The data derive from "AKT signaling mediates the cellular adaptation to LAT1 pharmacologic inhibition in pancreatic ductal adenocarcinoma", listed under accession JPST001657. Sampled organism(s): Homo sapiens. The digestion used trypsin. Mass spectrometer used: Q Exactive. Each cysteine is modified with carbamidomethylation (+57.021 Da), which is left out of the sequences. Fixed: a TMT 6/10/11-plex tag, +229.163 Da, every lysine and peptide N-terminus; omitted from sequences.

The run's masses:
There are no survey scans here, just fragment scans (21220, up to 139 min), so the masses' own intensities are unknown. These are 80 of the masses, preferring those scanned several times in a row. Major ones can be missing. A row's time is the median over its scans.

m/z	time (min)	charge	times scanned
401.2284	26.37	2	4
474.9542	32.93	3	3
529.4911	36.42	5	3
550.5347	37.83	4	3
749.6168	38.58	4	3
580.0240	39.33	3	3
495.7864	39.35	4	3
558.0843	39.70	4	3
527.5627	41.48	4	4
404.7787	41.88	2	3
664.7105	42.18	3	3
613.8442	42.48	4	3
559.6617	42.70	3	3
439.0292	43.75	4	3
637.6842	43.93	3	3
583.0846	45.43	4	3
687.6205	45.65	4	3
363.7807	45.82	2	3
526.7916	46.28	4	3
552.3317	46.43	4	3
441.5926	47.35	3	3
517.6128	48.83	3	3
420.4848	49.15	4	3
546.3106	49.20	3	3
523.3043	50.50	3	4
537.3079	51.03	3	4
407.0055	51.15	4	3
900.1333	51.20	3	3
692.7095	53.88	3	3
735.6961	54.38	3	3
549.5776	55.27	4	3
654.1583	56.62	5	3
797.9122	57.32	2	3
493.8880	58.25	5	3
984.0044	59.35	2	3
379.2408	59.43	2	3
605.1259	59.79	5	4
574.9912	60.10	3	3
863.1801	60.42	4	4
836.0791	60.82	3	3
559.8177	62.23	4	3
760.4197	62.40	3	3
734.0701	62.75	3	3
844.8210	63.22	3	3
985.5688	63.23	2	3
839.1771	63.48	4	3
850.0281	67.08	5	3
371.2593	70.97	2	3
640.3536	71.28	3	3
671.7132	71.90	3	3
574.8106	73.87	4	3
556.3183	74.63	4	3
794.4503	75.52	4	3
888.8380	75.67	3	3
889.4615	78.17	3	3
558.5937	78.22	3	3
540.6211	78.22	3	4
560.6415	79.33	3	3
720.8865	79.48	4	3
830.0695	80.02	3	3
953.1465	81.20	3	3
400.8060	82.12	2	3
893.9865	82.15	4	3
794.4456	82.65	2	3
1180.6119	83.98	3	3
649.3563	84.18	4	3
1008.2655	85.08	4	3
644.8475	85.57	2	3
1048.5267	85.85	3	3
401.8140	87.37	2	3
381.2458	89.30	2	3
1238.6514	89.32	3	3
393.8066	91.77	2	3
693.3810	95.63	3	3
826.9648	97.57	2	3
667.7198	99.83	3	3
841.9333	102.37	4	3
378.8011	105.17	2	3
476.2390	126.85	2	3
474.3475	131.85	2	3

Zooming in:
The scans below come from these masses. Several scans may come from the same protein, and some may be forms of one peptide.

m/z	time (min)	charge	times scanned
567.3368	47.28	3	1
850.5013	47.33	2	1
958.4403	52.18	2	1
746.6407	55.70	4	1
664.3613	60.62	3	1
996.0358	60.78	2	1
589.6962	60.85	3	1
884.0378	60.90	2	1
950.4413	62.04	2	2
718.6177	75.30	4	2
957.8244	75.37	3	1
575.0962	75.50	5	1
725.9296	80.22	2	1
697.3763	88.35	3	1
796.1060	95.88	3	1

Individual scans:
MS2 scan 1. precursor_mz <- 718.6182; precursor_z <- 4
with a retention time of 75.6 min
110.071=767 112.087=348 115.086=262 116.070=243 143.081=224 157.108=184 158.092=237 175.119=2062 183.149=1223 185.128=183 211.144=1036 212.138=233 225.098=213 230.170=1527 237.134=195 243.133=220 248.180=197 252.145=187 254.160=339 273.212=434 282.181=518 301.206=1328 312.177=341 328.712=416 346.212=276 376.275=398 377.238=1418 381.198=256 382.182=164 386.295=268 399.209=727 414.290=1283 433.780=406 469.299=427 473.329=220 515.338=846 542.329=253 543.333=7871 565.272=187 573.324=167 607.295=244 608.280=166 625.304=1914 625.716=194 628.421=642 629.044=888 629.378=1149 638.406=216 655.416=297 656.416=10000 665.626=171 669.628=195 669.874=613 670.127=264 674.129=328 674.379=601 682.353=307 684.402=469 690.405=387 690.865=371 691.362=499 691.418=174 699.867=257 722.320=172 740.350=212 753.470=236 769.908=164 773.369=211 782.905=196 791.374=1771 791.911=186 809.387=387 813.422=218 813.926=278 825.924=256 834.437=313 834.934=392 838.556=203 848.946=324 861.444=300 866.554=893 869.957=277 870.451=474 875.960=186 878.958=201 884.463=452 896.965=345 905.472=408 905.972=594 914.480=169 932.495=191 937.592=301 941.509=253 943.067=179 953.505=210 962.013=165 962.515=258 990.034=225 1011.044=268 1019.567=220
Assignments: y(1) +R = 175.119, y(2) +H = 312.177, y(3) +S = 399.209, y(5) +PE = 625.304, b(1) +A = 301.206, b(2) +L = 414.290, b(3) +E = 543.333, b(4) +L = 656.416, b(5) +P = 753.470, b(6) +L = 866.554, b(7) +A = 937.592, y(1)-H2O = 157.108, y(1)-NH3 = 158.092, y(3)-H2O = 381.198, y(3)-NH3 = 382.182, y(5)-H2O = 607.295, y(5)-NH3 = 608.280, y(7)-H3PO4 = 791.374, b(4)-H2O = 638.406, b(16)-H3PO4^2+ = 943.067, a(1) = 273.212, a(2) = 386.295, a(3) = 515.338, a(4) = 628.421, a(6) = 838.556, internal AA-CO = 115.086, internal AA = 143.081, internal LP-CO = 183.149, internal LA = 185.128, internal LP = 211.144, internal SH = 225.098, internal LE = 243.133, internal PR = 254.160, internal PLA = 282.181, Imm-H = 110.071, Imm-R-NH3 = 112.087, whole tag = 230.170
Possible peptides:
1) ALELPLAASSIPRPRT(ph)PS(ph)PESHR - very low
2) ALELPLAAS(ph)SIPRPRTPS(ph)PESHR - very low
3) ALELPLAASS(ph)IPRPRTPS(ph)PESHR - very low
4) ALELPLAAS(ph)SIPRPRT(ph)PSPESHR - very low
Source protein: Microtubule-associated protein 1S (MAP1S, Q66K74)

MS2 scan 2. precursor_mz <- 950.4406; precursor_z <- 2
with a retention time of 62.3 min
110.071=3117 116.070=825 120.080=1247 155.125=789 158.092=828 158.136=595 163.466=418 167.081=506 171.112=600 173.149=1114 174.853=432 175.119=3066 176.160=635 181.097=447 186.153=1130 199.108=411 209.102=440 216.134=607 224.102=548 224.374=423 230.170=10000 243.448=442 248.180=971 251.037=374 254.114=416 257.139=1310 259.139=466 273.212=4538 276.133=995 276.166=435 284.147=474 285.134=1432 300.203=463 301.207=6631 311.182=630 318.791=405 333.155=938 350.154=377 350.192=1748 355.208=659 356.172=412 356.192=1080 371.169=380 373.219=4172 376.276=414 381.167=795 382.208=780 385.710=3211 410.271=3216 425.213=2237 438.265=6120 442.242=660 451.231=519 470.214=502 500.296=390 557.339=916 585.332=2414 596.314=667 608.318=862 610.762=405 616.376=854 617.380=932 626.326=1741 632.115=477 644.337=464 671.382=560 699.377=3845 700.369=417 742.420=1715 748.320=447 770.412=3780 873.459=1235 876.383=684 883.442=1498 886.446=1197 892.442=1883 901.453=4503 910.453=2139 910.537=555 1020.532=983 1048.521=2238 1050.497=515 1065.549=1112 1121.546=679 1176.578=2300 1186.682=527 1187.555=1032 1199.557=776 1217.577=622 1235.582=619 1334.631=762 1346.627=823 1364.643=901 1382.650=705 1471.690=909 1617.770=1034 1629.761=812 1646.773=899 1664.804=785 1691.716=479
Assignments: y(1) +R = 175.119, y(2) +T = 276.166, y(3) +P = 373.219, b(1) +A = 301.207, b(2) +H = 438.265, b(3) +F = 585.332, b(4) +N = 699.377, b(5) +A = 770.412, b(6) +M = 901.453, b(7) +F = 1048.521, b(8) +Q = 1176.578, y(1)-NH3 = 158.092, y(2)-NH3 = 259.139, y(3)-H2O = 355.208, y(3)-NH3 = 356.192, y(4)-H3PO4 = 442.242, y(6)-H3PO4 = 626.326, y(8)-H3PO4^2+ = 451.231, y(11)-H3PO4 = 1217.577, y(12)-H3PO4 = 1364.643, b(6)-H2O = 883.442, a(1) = 273.212, a(2) = 410.271, a(3) = 557.339, a(4) = 671.382, a(5) = 742.420, a(6) = 873.459, a(7) = 1020.532, internal PT-CO = 171.112, internal PT-H2O = 181.097, internal PT = 199.108, internal HF-CO = 257.139, internal FQ = 276.133, internal HF = 285.134, internal FNA = 333.155, internal AMF = 350.154, internal HFNA = 470.214, Imm-H = 110.071, Imm-F = 120.080, whole tag = 230.170
Possible peptides:
1) AHFNAMFQPSS(ph)PTR - fairly high
Source protein: General transcription factor 3C polypeptide 2 (GTF3C2, Q8WUA4)

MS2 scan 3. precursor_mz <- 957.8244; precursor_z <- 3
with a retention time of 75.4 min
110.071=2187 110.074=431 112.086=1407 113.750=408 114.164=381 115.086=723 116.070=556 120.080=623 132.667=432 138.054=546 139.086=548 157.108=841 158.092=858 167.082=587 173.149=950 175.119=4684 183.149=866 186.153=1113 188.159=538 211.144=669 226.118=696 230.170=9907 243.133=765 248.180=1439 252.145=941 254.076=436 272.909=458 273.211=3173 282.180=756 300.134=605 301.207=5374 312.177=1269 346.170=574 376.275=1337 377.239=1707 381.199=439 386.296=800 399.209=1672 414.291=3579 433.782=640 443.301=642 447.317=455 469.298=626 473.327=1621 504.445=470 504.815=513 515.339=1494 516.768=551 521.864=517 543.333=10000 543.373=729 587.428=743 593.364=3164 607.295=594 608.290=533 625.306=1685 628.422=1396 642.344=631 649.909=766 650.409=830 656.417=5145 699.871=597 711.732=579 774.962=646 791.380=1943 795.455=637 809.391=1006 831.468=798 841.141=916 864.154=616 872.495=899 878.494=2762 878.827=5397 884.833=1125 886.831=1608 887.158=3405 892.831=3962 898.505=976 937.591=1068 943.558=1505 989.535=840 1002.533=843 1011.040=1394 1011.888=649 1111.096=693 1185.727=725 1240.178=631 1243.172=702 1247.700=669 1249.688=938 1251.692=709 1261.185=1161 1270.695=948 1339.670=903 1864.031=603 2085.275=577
Assignments: y(1) +R = 175.119, y(2) +H = 312.177, y(3) +S = 399.209, y(5) +PE = 625.306, y(7) +PS = 809.391, b(1) +A = 301.207, b(2) +L = 414.291, b(3) +E = 543.333, b(4) +L = 656.417, b(7) +PLA = 937.591, y(1)-H2O = 157.108, y(1)-NH3 = 158.092, y(3)-H2O = 381.199, y(5)-H2O = 607.295, y(7)-H2O = 791.380, y(12)-H3PO4^2+ = 699.871, b(15)-H2O = 1864.031, a(1) = 273.211, a(2) = 386.296, a(3) = 515.339, a(4) = 628.422, internal PLA = 282.180, Imm-H = 110.071, Imm-R-NH3 = 112.086, whole tag = 230.170
Possible peptides:
1) ALELPLAAS(ph)SIPRPRT(ph)PSPESHR - very low
2) ALELPLAAS(ph)SIPRPRTPS(ph)PESHR - very low
3) ALELPLAASS(ph)IPRPRT(ph)PSPESHR - very low
4) ALELPLAASSIPRPRT(ph)PS(ph)PESHR - very low
Source protein: Microtubule-associated protein 1S (MAP1S, Q66K74)

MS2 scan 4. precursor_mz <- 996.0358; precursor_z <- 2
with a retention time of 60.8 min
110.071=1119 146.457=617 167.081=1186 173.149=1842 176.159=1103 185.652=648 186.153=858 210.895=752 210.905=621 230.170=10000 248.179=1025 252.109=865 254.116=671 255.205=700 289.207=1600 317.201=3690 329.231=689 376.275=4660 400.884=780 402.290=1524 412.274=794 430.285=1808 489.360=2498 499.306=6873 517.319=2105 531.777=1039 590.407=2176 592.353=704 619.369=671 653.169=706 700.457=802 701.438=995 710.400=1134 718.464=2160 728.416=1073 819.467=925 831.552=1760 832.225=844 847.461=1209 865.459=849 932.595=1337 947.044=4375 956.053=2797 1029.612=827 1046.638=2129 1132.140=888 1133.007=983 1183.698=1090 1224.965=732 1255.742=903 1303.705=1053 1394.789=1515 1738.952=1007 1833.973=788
Assignments: y(1) +K = 376.275, y(2) +L = 489.360, y(3) +T = 590.407, y(4) +Q = 718.464, y(5) +L = 831.552, y(6) +T = 932.595, y(7) +N = 1046.638, y(8) +H = 1183.698, y(8)^2+ = 592.353, y(10) +PN = 1394.789, b(1) +S = 317.201, b(2) +L = 430.285, y(4)-H2O = 700.457, y(4)-NH3 = 701.438, y(7)-NH3 = 1029.612, b(2)-H2O = 412.274, b(3)-H3PO4 = 499.306, b(5)-H3PO4 = 710.400, b(6)-H3PO4 = 847.461, b(8)-H3PO4^2+ = 531.777, a(1) = 289.207, a(2) = 402.290, precursor-H3PO4^2+ = 947.044, internal NH = 252.109, Imm-H = 110.071, whole tag = 230.170
Possible peptides:
1) SLS(ph)PNHNTLQTLK - high
Source protein: E3 ubiquitin-protein ligase MYCBP2 (MYCBP2, O75592)

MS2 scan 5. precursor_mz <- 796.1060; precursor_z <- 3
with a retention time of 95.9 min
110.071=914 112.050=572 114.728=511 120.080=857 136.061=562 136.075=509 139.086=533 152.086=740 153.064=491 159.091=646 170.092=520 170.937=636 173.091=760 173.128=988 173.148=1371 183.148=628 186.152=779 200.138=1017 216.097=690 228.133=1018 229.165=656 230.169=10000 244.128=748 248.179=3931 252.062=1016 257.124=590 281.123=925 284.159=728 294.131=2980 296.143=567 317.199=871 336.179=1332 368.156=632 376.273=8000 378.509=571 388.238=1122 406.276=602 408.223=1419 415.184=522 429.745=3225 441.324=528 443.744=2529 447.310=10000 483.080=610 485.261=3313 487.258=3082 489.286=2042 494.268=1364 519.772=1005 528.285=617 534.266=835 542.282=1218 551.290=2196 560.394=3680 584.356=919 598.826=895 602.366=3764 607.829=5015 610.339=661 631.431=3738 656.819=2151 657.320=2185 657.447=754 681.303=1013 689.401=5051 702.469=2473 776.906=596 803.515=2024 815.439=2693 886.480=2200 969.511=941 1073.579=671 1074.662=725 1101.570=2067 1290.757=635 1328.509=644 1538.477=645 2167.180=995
Assignments: y(1) +K = 376.273, y(2) +A = 447.310, y(3) +L = 560.394, y(4) +A = 631.431, y(5) +A = 702.469, y(6) +T = 803.515, y(9) +ASL = 1074.662, b(1) +S = 317.199, b(2) +A = 388.238, b(3) +T = 489.286, b(4) +L = 602.366, b(5) +S = 689.401, b(4)-H2O = 584.356, b(7)-H3PO4 = 815.439, b(8)-H3PO4 = 886.480, b(10)-H3PO4 = 1101.570, internal TAA = 244.128, whole tag = 230.169
Possible peptides:
1) SATLSGS(ph)ATNLASLTAALAK - fairly high
Source protein: Kinesin-like protein KIF13B (KIF13B, Q9NQT8)

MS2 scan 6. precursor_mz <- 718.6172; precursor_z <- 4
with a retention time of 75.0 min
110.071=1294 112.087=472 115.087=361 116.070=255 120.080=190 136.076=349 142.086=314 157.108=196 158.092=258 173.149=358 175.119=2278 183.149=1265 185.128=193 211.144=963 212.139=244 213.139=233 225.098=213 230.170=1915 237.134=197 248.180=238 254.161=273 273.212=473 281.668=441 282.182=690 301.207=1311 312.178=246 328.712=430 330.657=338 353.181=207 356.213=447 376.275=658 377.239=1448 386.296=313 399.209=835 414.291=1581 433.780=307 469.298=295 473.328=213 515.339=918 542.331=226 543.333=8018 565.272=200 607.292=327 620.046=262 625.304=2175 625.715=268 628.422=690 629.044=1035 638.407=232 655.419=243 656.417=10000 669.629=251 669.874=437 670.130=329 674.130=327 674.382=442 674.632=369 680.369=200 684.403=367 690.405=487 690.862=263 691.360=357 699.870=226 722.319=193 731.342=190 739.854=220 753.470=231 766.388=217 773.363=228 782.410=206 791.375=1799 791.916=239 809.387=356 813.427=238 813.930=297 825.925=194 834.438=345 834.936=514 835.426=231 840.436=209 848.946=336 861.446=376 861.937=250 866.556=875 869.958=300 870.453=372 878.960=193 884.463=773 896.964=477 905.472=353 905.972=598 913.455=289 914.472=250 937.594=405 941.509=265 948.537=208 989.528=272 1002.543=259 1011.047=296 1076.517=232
Assignments: y(1) +R = 175.119, y(2) +H = 312.178, y(3) +S = 399.209, y(5) +PE = 625.304, b(1) +A = 301.207, b(2) +L = 414.291, b(3) +E = 543.333, b(4) +L = 656.417, b(5) +P = 753.470, b(6) +L = 866.556, b(7) +A = 937.594, y(1)-H2O = 157.108, y(1)-NH3 = 158.092, y(5)-H2O = 607.292, y(7)-H3PO4 = 791.375, y(12)-H3PO4^2+ = 739.854, b(4)-H2O = 638.407, a(1) = 273.212, a(2) = 386.296, a(3) = 515.339, a(4) = 628.422, internal LP-CO = 183.149, internal LA = 185.128, internal LP = 211.144, internal SH = 225.098, internal PR = 254.161, internal PLA = 282.182, Imm-H = 110.071, Imm-R-NH3 = 112.087, whole tag = 230.170
Possible peptides:
1) ALELPLAASSIPRPRT(ph)PS(ph)PESHR - medium
2) ALELPLAAS(ph)SIPRPRTPS(ph)PESHR - very low
3) ALELPLAASS(ph)IPRPRTPS(ph)PESHR - very low
4) ALELPLAAS(ph)SIPRPRT(ph)PSPESHR - very low
Source protein: Microtubule-associated protein 1S (MAP1S, Q66K74)

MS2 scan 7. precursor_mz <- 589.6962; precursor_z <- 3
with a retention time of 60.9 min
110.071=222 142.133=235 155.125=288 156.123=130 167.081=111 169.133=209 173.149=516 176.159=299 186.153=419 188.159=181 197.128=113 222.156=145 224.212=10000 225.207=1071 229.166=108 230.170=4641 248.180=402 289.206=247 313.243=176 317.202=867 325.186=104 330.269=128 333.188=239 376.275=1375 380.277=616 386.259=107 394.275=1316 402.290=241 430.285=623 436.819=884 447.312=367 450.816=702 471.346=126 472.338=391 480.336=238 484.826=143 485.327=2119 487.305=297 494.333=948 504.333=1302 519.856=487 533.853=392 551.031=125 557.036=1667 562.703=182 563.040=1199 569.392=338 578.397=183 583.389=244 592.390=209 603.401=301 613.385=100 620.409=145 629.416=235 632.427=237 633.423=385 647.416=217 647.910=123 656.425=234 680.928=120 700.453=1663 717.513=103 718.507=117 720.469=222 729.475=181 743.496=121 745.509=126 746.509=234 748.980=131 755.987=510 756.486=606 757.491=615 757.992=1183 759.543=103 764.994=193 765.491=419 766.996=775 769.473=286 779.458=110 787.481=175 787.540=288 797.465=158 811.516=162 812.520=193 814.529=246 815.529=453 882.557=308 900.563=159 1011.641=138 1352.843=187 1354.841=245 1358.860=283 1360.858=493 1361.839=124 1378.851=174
Assignments: y(1) +K = 376.275, y(2) +Q = 504.333, y(3) +V = 603.401, y(4) +P = 700.453, b(1) +S = 317.202, b(2) +L = 430.285, b(3) +K = 787.540, b(3)^2+ = 394.275, b(4)^2+ +L = 450.816, y(2)-NH3 = 487.305, y(5)-H3PO4 = 769.473, y(6)-H3PO4 = 882.557, y(7)-H3PO4^2+ = 620.409, b(5)-H3PO4^2+ = 485.327, b(6)-H3PO4^2+ = 533.853, b(7)-H3PO4^2+ = 583.389, b(8)-H3PO4^2+ = 647.416, a(1) = 289.206, a(2) = 402.290, a(3) = 759.543, precursor-H3PO4^3+ = 557.036, internal PVQ = 325.186, whole tag = 230.170
Possible peptides:
1) SLKLS(ph)PVQK - high
Source protein: X-linked retinitis pigmentosa GTPase regulator (RPGR, Q92834)

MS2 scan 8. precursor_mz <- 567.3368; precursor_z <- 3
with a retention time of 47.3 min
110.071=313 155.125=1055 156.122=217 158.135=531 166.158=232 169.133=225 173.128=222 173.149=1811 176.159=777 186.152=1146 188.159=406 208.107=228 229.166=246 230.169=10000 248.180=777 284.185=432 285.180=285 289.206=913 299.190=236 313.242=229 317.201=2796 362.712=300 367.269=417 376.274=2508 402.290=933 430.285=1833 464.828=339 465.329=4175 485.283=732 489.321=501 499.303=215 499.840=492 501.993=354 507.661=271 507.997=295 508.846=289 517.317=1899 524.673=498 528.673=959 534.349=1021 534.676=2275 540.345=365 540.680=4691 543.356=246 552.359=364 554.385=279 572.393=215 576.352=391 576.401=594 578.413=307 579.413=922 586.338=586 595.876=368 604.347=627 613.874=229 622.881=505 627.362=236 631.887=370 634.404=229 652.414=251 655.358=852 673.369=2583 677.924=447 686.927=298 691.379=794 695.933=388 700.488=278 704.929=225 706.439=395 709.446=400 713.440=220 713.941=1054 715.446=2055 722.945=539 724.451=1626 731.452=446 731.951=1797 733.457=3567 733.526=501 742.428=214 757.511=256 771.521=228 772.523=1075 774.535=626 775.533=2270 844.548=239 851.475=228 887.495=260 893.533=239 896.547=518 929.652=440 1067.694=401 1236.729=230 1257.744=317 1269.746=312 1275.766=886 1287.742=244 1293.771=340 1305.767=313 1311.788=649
Assignments: y(1) +K = 376.274, y(2) +K = 733.526, y(2)^2+ = 367.269, y(4) +PV = 929.652, y(4)^2+ = 465.329, b(1) +S = 317.201, b(2) +L = 430.285, b(3) +S = 517.317, b(4) +S = 604.347, y(5)-H3PO4^2+ = 499.840, y(6)-H3PO4^2+ = 543.356, b(3)-H2O = 499.303, b(4)-H2O = 586.338, b(5)-H3PO4 = 673.369, b(8)-H3PO4^2+ = 613.874, a(1) = 289.206, a(2) = 402.290, a(3) = 489.321, a(4) = 576.352, precursor-H3PO4^3+ = 534.676, internal PVK = 554.385, whole tag = 230.169
Possible peptides:
1) SLSSS(ph)PVKK - high
Source protein: Cdc42 effector protein 4 (CDC42EP4, Q9H3Q1)

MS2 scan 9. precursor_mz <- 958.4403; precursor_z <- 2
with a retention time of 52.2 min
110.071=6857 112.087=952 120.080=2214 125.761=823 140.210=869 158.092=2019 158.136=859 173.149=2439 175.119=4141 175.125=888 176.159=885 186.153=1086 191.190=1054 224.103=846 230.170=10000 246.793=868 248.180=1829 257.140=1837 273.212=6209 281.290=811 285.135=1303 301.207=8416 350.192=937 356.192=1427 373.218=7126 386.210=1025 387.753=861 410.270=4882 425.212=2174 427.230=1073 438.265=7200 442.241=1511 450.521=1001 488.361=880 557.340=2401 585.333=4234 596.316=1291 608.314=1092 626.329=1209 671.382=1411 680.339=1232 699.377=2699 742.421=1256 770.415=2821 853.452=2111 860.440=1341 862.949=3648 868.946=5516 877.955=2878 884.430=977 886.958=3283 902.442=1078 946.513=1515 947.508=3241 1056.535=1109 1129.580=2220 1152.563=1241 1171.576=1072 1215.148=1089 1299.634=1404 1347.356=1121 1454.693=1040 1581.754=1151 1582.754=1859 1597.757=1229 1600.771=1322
Against scan 2, this peptide measures about 16.00 Da heavier. Recurring here: scan 2's b(1), b(2), b(3), b(4), b(5), y(1) and y(3).
Assignments: y(1) +R = 175.119, y(3) +PT = 373.218, b(1) +A = 301.207, b(2) +H = 438.265, b(3) +F = 585.333, b(4) +N = 699.377, b(5) +A = 770.415, y(1)-NH3 = 158.092, y(3)-NH3 = 356.192, y(4)-H3PO4 = 442.241, y(6)-H3PO4 = 626.329, b(6)-CH4SO = 853.452, a(1) = 273.212, a(2) = 410.270, a(3) = 557.340, a(4) = 671.382, a(5) = 742.421, internal HF-CO = 257.140, internal HF = 285.135, Imm-H = 110.071, Imm-R-NH3 = 112.087, Imm-F = 120.080, whole tag = 230.170
Possible peptides:
1) AHFNAM(ox)FQPSS(ph)PTR - fairly high
Source protein: General transcription factor 3C polypeptide 2 (GTF3C2, Q8WUA4)

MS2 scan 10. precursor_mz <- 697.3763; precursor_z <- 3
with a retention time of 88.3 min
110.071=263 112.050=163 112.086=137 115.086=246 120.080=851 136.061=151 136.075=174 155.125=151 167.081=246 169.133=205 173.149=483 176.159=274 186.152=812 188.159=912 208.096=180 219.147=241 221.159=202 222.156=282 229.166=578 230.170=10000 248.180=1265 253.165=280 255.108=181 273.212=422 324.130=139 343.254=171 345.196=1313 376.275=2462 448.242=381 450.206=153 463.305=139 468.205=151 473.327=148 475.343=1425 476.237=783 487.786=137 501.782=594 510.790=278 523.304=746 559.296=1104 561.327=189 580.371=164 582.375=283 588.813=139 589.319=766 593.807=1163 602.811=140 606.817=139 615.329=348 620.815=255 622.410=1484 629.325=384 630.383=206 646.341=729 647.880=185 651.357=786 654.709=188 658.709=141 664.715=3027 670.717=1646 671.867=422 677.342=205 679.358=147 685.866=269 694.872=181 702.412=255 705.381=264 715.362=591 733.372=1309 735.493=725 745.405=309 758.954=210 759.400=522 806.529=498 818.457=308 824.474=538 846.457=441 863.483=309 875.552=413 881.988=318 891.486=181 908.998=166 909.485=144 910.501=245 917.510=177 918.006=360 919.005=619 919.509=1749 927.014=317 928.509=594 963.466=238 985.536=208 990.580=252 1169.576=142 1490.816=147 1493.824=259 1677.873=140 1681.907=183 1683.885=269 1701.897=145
Assignments: y(1) +K = 376.275, y(2) +V = 475.343, y(3) +F = 622.410, y(4) +L = 735.493, y(5) +A = 806.529, b(1) +D = 345.196, b(2) +M = 476.237, b(3) +L = 589.319, b(4) +G = 646.341, b(5) +S = 733.372, b(6) +L = 846.457, b(7)^2+ +R = 501.782, b(8)^2+ +D = 559.296, y(6)-H3PO4 = 875.552, y(7)-H3PO4 = 990.580, y(9)-H3PO4^2+ = 630.383, y(11)-H3PO4^2+ = 702.412, y(12)-H3PO4^2+ = 758.954, y(13)-H3PO4^2+ = 824.474, b(5)-H2O = 715.362, b(7)-NH3 = 985.536, b(9)-H3PO4^2+ = 593.807, b(10)-H3PO4^2+ = 629.325, b(11)-H3PO4^2+ = 685.866, b(12)-H3PO4^2+ = 759.400, a(2) = 448.242, a(3) = 561.327, a(5) = 705.381, a(6) = 818.457, precursor-H3PO4^3+ = 664.715, Imm-R-NH3 = 112.086, Imm-F = 120.080, whole tag = 230.170
Possible peptides:
1) DMLGSLRDS(ph)ALFVK - high
Source protein: Cdc42 effector protein 4 (CDC42EP4, Q9H3Q1)

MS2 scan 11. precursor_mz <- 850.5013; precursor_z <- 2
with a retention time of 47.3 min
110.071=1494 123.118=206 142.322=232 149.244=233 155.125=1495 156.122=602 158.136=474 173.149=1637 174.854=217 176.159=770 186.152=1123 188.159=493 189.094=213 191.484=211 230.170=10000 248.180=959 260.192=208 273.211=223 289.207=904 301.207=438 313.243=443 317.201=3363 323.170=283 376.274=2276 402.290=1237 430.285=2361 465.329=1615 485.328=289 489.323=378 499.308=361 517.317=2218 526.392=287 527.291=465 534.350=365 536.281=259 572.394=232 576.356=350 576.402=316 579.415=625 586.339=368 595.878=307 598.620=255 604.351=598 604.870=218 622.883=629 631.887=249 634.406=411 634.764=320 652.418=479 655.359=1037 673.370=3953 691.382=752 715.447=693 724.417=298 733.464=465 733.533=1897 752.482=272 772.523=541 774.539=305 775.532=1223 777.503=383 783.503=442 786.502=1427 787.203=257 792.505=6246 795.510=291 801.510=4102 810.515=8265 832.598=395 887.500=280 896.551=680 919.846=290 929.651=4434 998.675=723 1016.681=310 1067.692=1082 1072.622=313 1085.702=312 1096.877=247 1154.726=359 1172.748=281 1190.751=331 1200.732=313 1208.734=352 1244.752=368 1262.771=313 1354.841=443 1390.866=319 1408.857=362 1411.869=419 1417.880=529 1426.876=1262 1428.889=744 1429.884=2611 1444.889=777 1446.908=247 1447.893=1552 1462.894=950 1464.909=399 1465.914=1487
The same neutral mass as scan 8, in a different charge state and at about the same time. Recurring here: scan 8's b(1), b(2), b(3), b(4), y(1), y(2), y(4) and y(4)^2+.
Assignments: y(1) +K = 376.274, y(2) +K = 733.533, y(3) +V = 832.598, y(4) +P = 929.651, y(4)^2+ = 465.329, b(1) +S = 317.201, b(2) +L = 430.285, b(3) +S = 517.317, b(4) +S = 604.351, y(5)-H3PO4 = 998.675, y(6)-H3PO4 = 1085.702, b(3)-H2O = 499.308, b(4)-H2O = 586.339, b(5)-H3PO4 = 673.370, a(1) = 289.207, a(2) = 402.290, a(3) = 489.323, a(4) = 576.356, precursor-H3PO4^2+ = 801.510, whole tag = 230.170
Possible peptides:
1) SLSSS(ph)PVKK - high
Source protein: Cdc42 effector protein 4 (CDC42EP4, Q9H3Q1)

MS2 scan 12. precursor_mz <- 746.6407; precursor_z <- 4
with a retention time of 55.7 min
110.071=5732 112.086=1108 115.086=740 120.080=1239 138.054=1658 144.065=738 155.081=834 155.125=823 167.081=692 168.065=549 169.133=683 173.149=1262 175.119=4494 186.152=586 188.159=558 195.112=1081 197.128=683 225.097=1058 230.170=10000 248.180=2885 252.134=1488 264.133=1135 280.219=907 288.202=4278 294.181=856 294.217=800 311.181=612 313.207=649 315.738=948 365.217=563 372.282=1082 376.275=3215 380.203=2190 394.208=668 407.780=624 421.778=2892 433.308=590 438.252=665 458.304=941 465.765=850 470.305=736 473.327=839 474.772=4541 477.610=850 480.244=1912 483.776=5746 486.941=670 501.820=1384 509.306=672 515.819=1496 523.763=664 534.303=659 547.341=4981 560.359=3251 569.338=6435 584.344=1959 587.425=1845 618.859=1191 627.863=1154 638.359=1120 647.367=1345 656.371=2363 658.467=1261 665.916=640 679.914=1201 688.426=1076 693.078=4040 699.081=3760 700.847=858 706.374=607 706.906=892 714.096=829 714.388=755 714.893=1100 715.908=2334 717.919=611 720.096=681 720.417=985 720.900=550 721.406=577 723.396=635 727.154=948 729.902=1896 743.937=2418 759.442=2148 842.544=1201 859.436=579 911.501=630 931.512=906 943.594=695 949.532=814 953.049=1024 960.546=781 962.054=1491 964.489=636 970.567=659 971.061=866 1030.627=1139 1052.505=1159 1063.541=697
Assignments: y(1) +R = 175.119, y(2) +L = 288.202, y(5) +PPS = 569.338, y(9)^2+ = 523.763, b(1) +K = 587.425, b(1)^2+ = 294.217, b(2) +A = 658.467, b(4) +PS = 842.544, b(4)^2+ = 421.778, b(5) +T = 943.594, b(6) +S = 1030.627, b(6)^2+ = 515.819, b(7)^2+ +H = 584.344, b(8)^2+ +S = 627.863, b(9)^2+ +G = 656.371, b(10)^2+ +F = 729.902, b(10)^3+ = 486.941, y(6)-H3PO4 = 638.359, y(9)-H3PO4^2+ = 474.772, y(14)-H3PO4^2+ = 714.388, b(8)-H2O^2+ = 618.859, b(9)-H2O^2+ = 647.367, b(10)-H2O^2+ = 720.900, internal PPV = 294.181, internal GPR = 311.181, internal PPVA = 365.217, internal PPVAN(deam) = 480.244, Imm-H = 110.071, Imm-R-NH3 = 112.086, Imm-F = 120.080, whole tag = 230.170, y(14)-H3PO4^2+ isotope = 714.893, b(10)-H2O^2+ isotope = 721.406
Possible peptides:
1) KAPSTSHSGFPPVAN(deam)GPRS(ph)PPSLR - fairly high
Source protein: Microtubule-associated protein 1S (MAP1S, Q66K74)

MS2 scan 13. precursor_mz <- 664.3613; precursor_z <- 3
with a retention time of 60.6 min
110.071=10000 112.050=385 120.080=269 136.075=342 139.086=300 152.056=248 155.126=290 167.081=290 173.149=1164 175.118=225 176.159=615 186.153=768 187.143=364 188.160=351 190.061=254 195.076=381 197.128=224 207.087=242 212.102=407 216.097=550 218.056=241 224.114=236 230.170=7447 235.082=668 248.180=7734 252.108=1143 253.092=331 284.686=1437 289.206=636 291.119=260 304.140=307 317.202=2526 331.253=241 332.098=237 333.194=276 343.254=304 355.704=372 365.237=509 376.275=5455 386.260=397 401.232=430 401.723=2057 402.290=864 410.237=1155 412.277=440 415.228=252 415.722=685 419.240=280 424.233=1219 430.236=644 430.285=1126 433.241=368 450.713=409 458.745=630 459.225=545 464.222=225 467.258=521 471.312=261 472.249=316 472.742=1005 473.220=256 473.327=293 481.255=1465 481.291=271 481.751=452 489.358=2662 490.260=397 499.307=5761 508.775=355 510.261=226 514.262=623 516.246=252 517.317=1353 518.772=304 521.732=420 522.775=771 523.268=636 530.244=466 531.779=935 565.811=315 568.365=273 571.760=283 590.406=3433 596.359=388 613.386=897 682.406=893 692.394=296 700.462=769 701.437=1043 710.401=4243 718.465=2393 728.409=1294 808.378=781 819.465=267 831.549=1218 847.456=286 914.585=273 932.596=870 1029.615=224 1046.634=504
The same neutral mass as scan 4, at another charge and at about the same time. Shared peaks include scan 4's b(2), y(1), y(2), y(3), y(4), y(5), y(6) and y(7).
Assignments: y(1) +K = 376.275, y(2) +L = 489.358, y(3) +T = 590.406, y(4) +Q = 718.465, y(5) +L = 831.549, y(6) +T = 932.596, y(7) +N = 1046.634, b(1) +S = 317.202, b(2) +L = 430.285, b(5) +S(ph)PN = 808.378, b(6)^2+ +H = 473.220, b(7)^2+ +N = 530.244, y(4)-NH3 = 701.437, y(6)-H2O = 914.585, y(7)-NH3 = 1029.615, b(2)-H2O = 412.277, b(3)-H3PO4 = 499.307, b(4)-H3PO4 = 596.359, b(5)-H3PO4 = 710.401, b(6)-H3PO4 = 847.456, b(6)-H3PO4^2+ = 424.233, b(6)-H2O^2+ = 464.222, b(7)-H3PO4^2+ = 481.255, b(7)-NH3^2+ = 521.732, b(8)-H3PO4^2+ = 531.779, b(8)-H2O^2+ = 571.760, a(1) = 289.206, a(2) = 402.290, internal PN = 212.102, internal NT = 216.097, internal NH-CO = 224.114, internal NH = 252.108, Imm-H = 110.071, whole tag = 230.170
Possible peptides:
1) SLS(ph)PNHNTLQTLK - high
Source protein: E3 ubiquitin-protein ligase MYCBP2 (MYCBP2, O75592)

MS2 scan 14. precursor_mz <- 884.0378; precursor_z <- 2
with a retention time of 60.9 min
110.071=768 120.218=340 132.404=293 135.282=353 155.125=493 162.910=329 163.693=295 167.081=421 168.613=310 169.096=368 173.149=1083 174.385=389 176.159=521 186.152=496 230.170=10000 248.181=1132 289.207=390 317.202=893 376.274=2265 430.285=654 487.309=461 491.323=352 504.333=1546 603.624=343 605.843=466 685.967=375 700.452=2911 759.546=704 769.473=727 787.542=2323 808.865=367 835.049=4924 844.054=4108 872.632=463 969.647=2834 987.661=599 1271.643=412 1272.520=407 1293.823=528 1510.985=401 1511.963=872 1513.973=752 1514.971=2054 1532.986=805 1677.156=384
Same neutral mass as scan 7, at another charge and at about the same time. Shared peaks include that scan's b(1), b(2), b(3), y(1), y(2) and y(4).
Assignments: y(1) +K = 376.274, y(2) +Q = 504.333, y(4) +PV = 700.452, b(1) +S = 317.202, b(2) +L = 430.285, b(3) +K = 787.542, y(2)-NH3 = 487.309, y(5)-H3PO4 = 769.473, b(5)-H3PO4 = 969.647, b(8)-H3PO4 = 1293.823, a(1) = 289.207, a(3) = 759.546, precursor-H3PO4^2+ = 835.049, whole tag = 230.170
Possible peptides:
1) SLKLS(ph)PVQK - high
Source protein: X-linked retinitis pigmentosa GTPase regulator (RPGR, Q92834)

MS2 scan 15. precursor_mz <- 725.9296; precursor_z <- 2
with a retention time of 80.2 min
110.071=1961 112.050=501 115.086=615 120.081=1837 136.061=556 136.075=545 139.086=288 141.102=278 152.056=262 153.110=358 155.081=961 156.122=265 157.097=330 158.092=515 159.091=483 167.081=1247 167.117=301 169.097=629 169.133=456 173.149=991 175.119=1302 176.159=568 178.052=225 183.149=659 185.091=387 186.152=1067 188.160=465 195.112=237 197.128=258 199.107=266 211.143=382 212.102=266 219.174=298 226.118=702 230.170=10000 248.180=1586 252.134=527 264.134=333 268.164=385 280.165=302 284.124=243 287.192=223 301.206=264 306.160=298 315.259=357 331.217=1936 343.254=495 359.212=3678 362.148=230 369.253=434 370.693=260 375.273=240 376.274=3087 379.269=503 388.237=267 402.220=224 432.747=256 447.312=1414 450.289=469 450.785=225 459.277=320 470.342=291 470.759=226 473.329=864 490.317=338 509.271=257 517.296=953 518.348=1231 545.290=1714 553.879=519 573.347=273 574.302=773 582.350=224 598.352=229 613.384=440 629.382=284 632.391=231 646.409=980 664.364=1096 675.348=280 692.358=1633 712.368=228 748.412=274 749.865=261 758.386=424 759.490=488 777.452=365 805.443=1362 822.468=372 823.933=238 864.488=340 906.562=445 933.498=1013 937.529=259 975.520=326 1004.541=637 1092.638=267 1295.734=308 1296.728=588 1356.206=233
Assignments: y(1) +K = 376.274, y(2) +A = 447.312, y(3) +A = 518.348, y(4) +Q = 646.409, y(5) +L = 759.490, y(6) +F = 906.562, y(7) +W = 1092.638, b(1) +E = 359.212, b(2) +W = 545.290, b(3) +F = 692.358, b(4) +L = 805.443, b(5) +Q = 933.498, b(6) +A = 1004.541, y(4)-NH3 = 629.382, a(1) = 331.217, a(2) = 517.296, a(3) = 664.364, a(4) = 777.452, Imm-F = 120.081, Imm-W = 159.091, whole tag = 230.170
Possible peptides:
1) EWFLQAAK - high
Source protein: Glucose-6-phosphate isomerase (GPI, P06744)

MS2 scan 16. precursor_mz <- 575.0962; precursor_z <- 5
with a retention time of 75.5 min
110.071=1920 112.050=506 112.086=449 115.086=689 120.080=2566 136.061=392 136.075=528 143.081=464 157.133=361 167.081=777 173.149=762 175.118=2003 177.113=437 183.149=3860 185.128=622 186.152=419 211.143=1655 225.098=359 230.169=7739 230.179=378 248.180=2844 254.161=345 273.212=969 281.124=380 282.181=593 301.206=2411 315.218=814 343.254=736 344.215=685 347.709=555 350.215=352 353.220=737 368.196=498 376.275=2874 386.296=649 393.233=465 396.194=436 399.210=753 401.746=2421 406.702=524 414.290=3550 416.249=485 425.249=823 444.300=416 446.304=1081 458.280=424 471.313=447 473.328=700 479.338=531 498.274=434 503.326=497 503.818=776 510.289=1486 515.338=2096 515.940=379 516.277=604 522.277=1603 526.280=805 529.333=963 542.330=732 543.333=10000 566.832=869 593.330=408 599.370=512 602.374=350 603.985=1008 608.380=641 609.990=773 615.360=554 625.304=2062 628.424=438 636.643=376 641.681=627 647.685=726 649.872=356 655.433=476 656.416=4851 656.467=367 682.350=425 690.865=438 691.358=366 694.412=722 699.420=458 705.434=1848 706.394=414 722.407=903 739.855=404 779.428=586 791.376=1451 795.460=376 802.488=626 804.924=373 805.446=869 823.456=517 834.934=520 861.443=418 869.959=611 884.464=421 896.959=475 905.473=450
Assignments: y(1) +R = 175.118, y(3) +SH = 399.210, y(5) +PE = 625.304, b(1) +A = 301.206, b(2) +L = 414.290, b(3) +E = 543.333, b(4) +L = 656.416, y(7)-H3PO4 = 791.376, y(7)-H3PO4^2+ = 396.194, y(12)-H3PO4^2+ = 739.855, a(1) = 273.212, a(2) = 386.296, a(3) = 515.338, a(4) = 628.424, internal PLA = 282.181, internal PLAA = 353.220, Imm-H = 110.071, Imm-R-NH3 = 112.086, whole tag = 230.169
Possible peptides:
1) ALELPLAASSIPRPRT(ph)PS(ph)PESHR - medium
Source protein: Microtubule-associated protein 1S (MAP1S, Q66K74), if the peptide is right

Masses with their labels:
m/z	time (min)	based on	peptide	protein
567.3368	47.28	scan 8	SLSSS(ph)PVKK	CDC42EP4
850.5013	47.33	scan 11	SLSSS(ph)PVKK	CDC42EP4
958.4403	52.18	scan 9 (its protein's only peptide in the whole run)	AHFNAM(ox)FQPSS(ph)PTR	GTF3C2 (rests on one peptide)
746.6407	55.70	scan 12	KAPSTSHSGFPPVAN(deam)GPRS(ph)PPSLR	MAP1S
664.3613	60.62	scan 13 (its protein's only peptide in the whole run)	SLS(ph)PNHNTLQTLK	MYCBP2 (rests on one peptide)
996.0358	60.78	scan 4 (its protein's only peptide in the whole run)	SLS(ph)PNHNTLQTLK	MYCBP2 (rests on one peptide)
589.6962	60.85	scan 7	SLKLS(ph)PVQK	RPGR
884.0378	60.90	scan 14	SLKLS(ph)PVQK	RPGR
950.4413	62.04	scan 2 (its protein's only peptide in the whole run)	AHFNAMFQPSS(ph)PTR	GTF3C2 (rests on one peptide)
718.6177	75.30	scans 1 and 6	ALELPLAASSIPRPRT(ph)PS(ph)PESHR (site uncertain)	MAP1S
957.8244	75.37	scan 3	ALELPLAAS(ph)SIPRPRT(ph)PSPESHR (site uncertain)	MAP1S
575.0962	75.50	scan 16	ALELPLAASSIPRPRT(ph)PS(ph)PESHR (uncertain)	MAP1S, if the peptide is right
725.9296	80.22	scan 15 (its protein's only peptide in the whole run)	EWFLQAAK	GPI (rests on one peptide)
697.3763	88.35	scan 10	DMLGSLRDS(ph)ALFVK	CDC42EP4
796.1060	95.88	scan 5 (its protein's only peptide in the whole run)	SATLSGS(ph)ATNLASLTAALAK	KIF13B (rests on one peptide)

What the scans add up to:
- Scans 1, 3, 6 and 12: 2 peptides of Microtubule-associated protein 1S (MAP1S, Q66K74). These scans cover residues 564-587 and 623-645 of its 1059 residues. Scan 16 may belong here too.
- Scans 8, 10 and 11: 2 peptides of Cdc42 effector protein 4 (CDC42EP4, Q9H3Q1). These scans cover residues 101-114 and 138-146 of its 356 residues.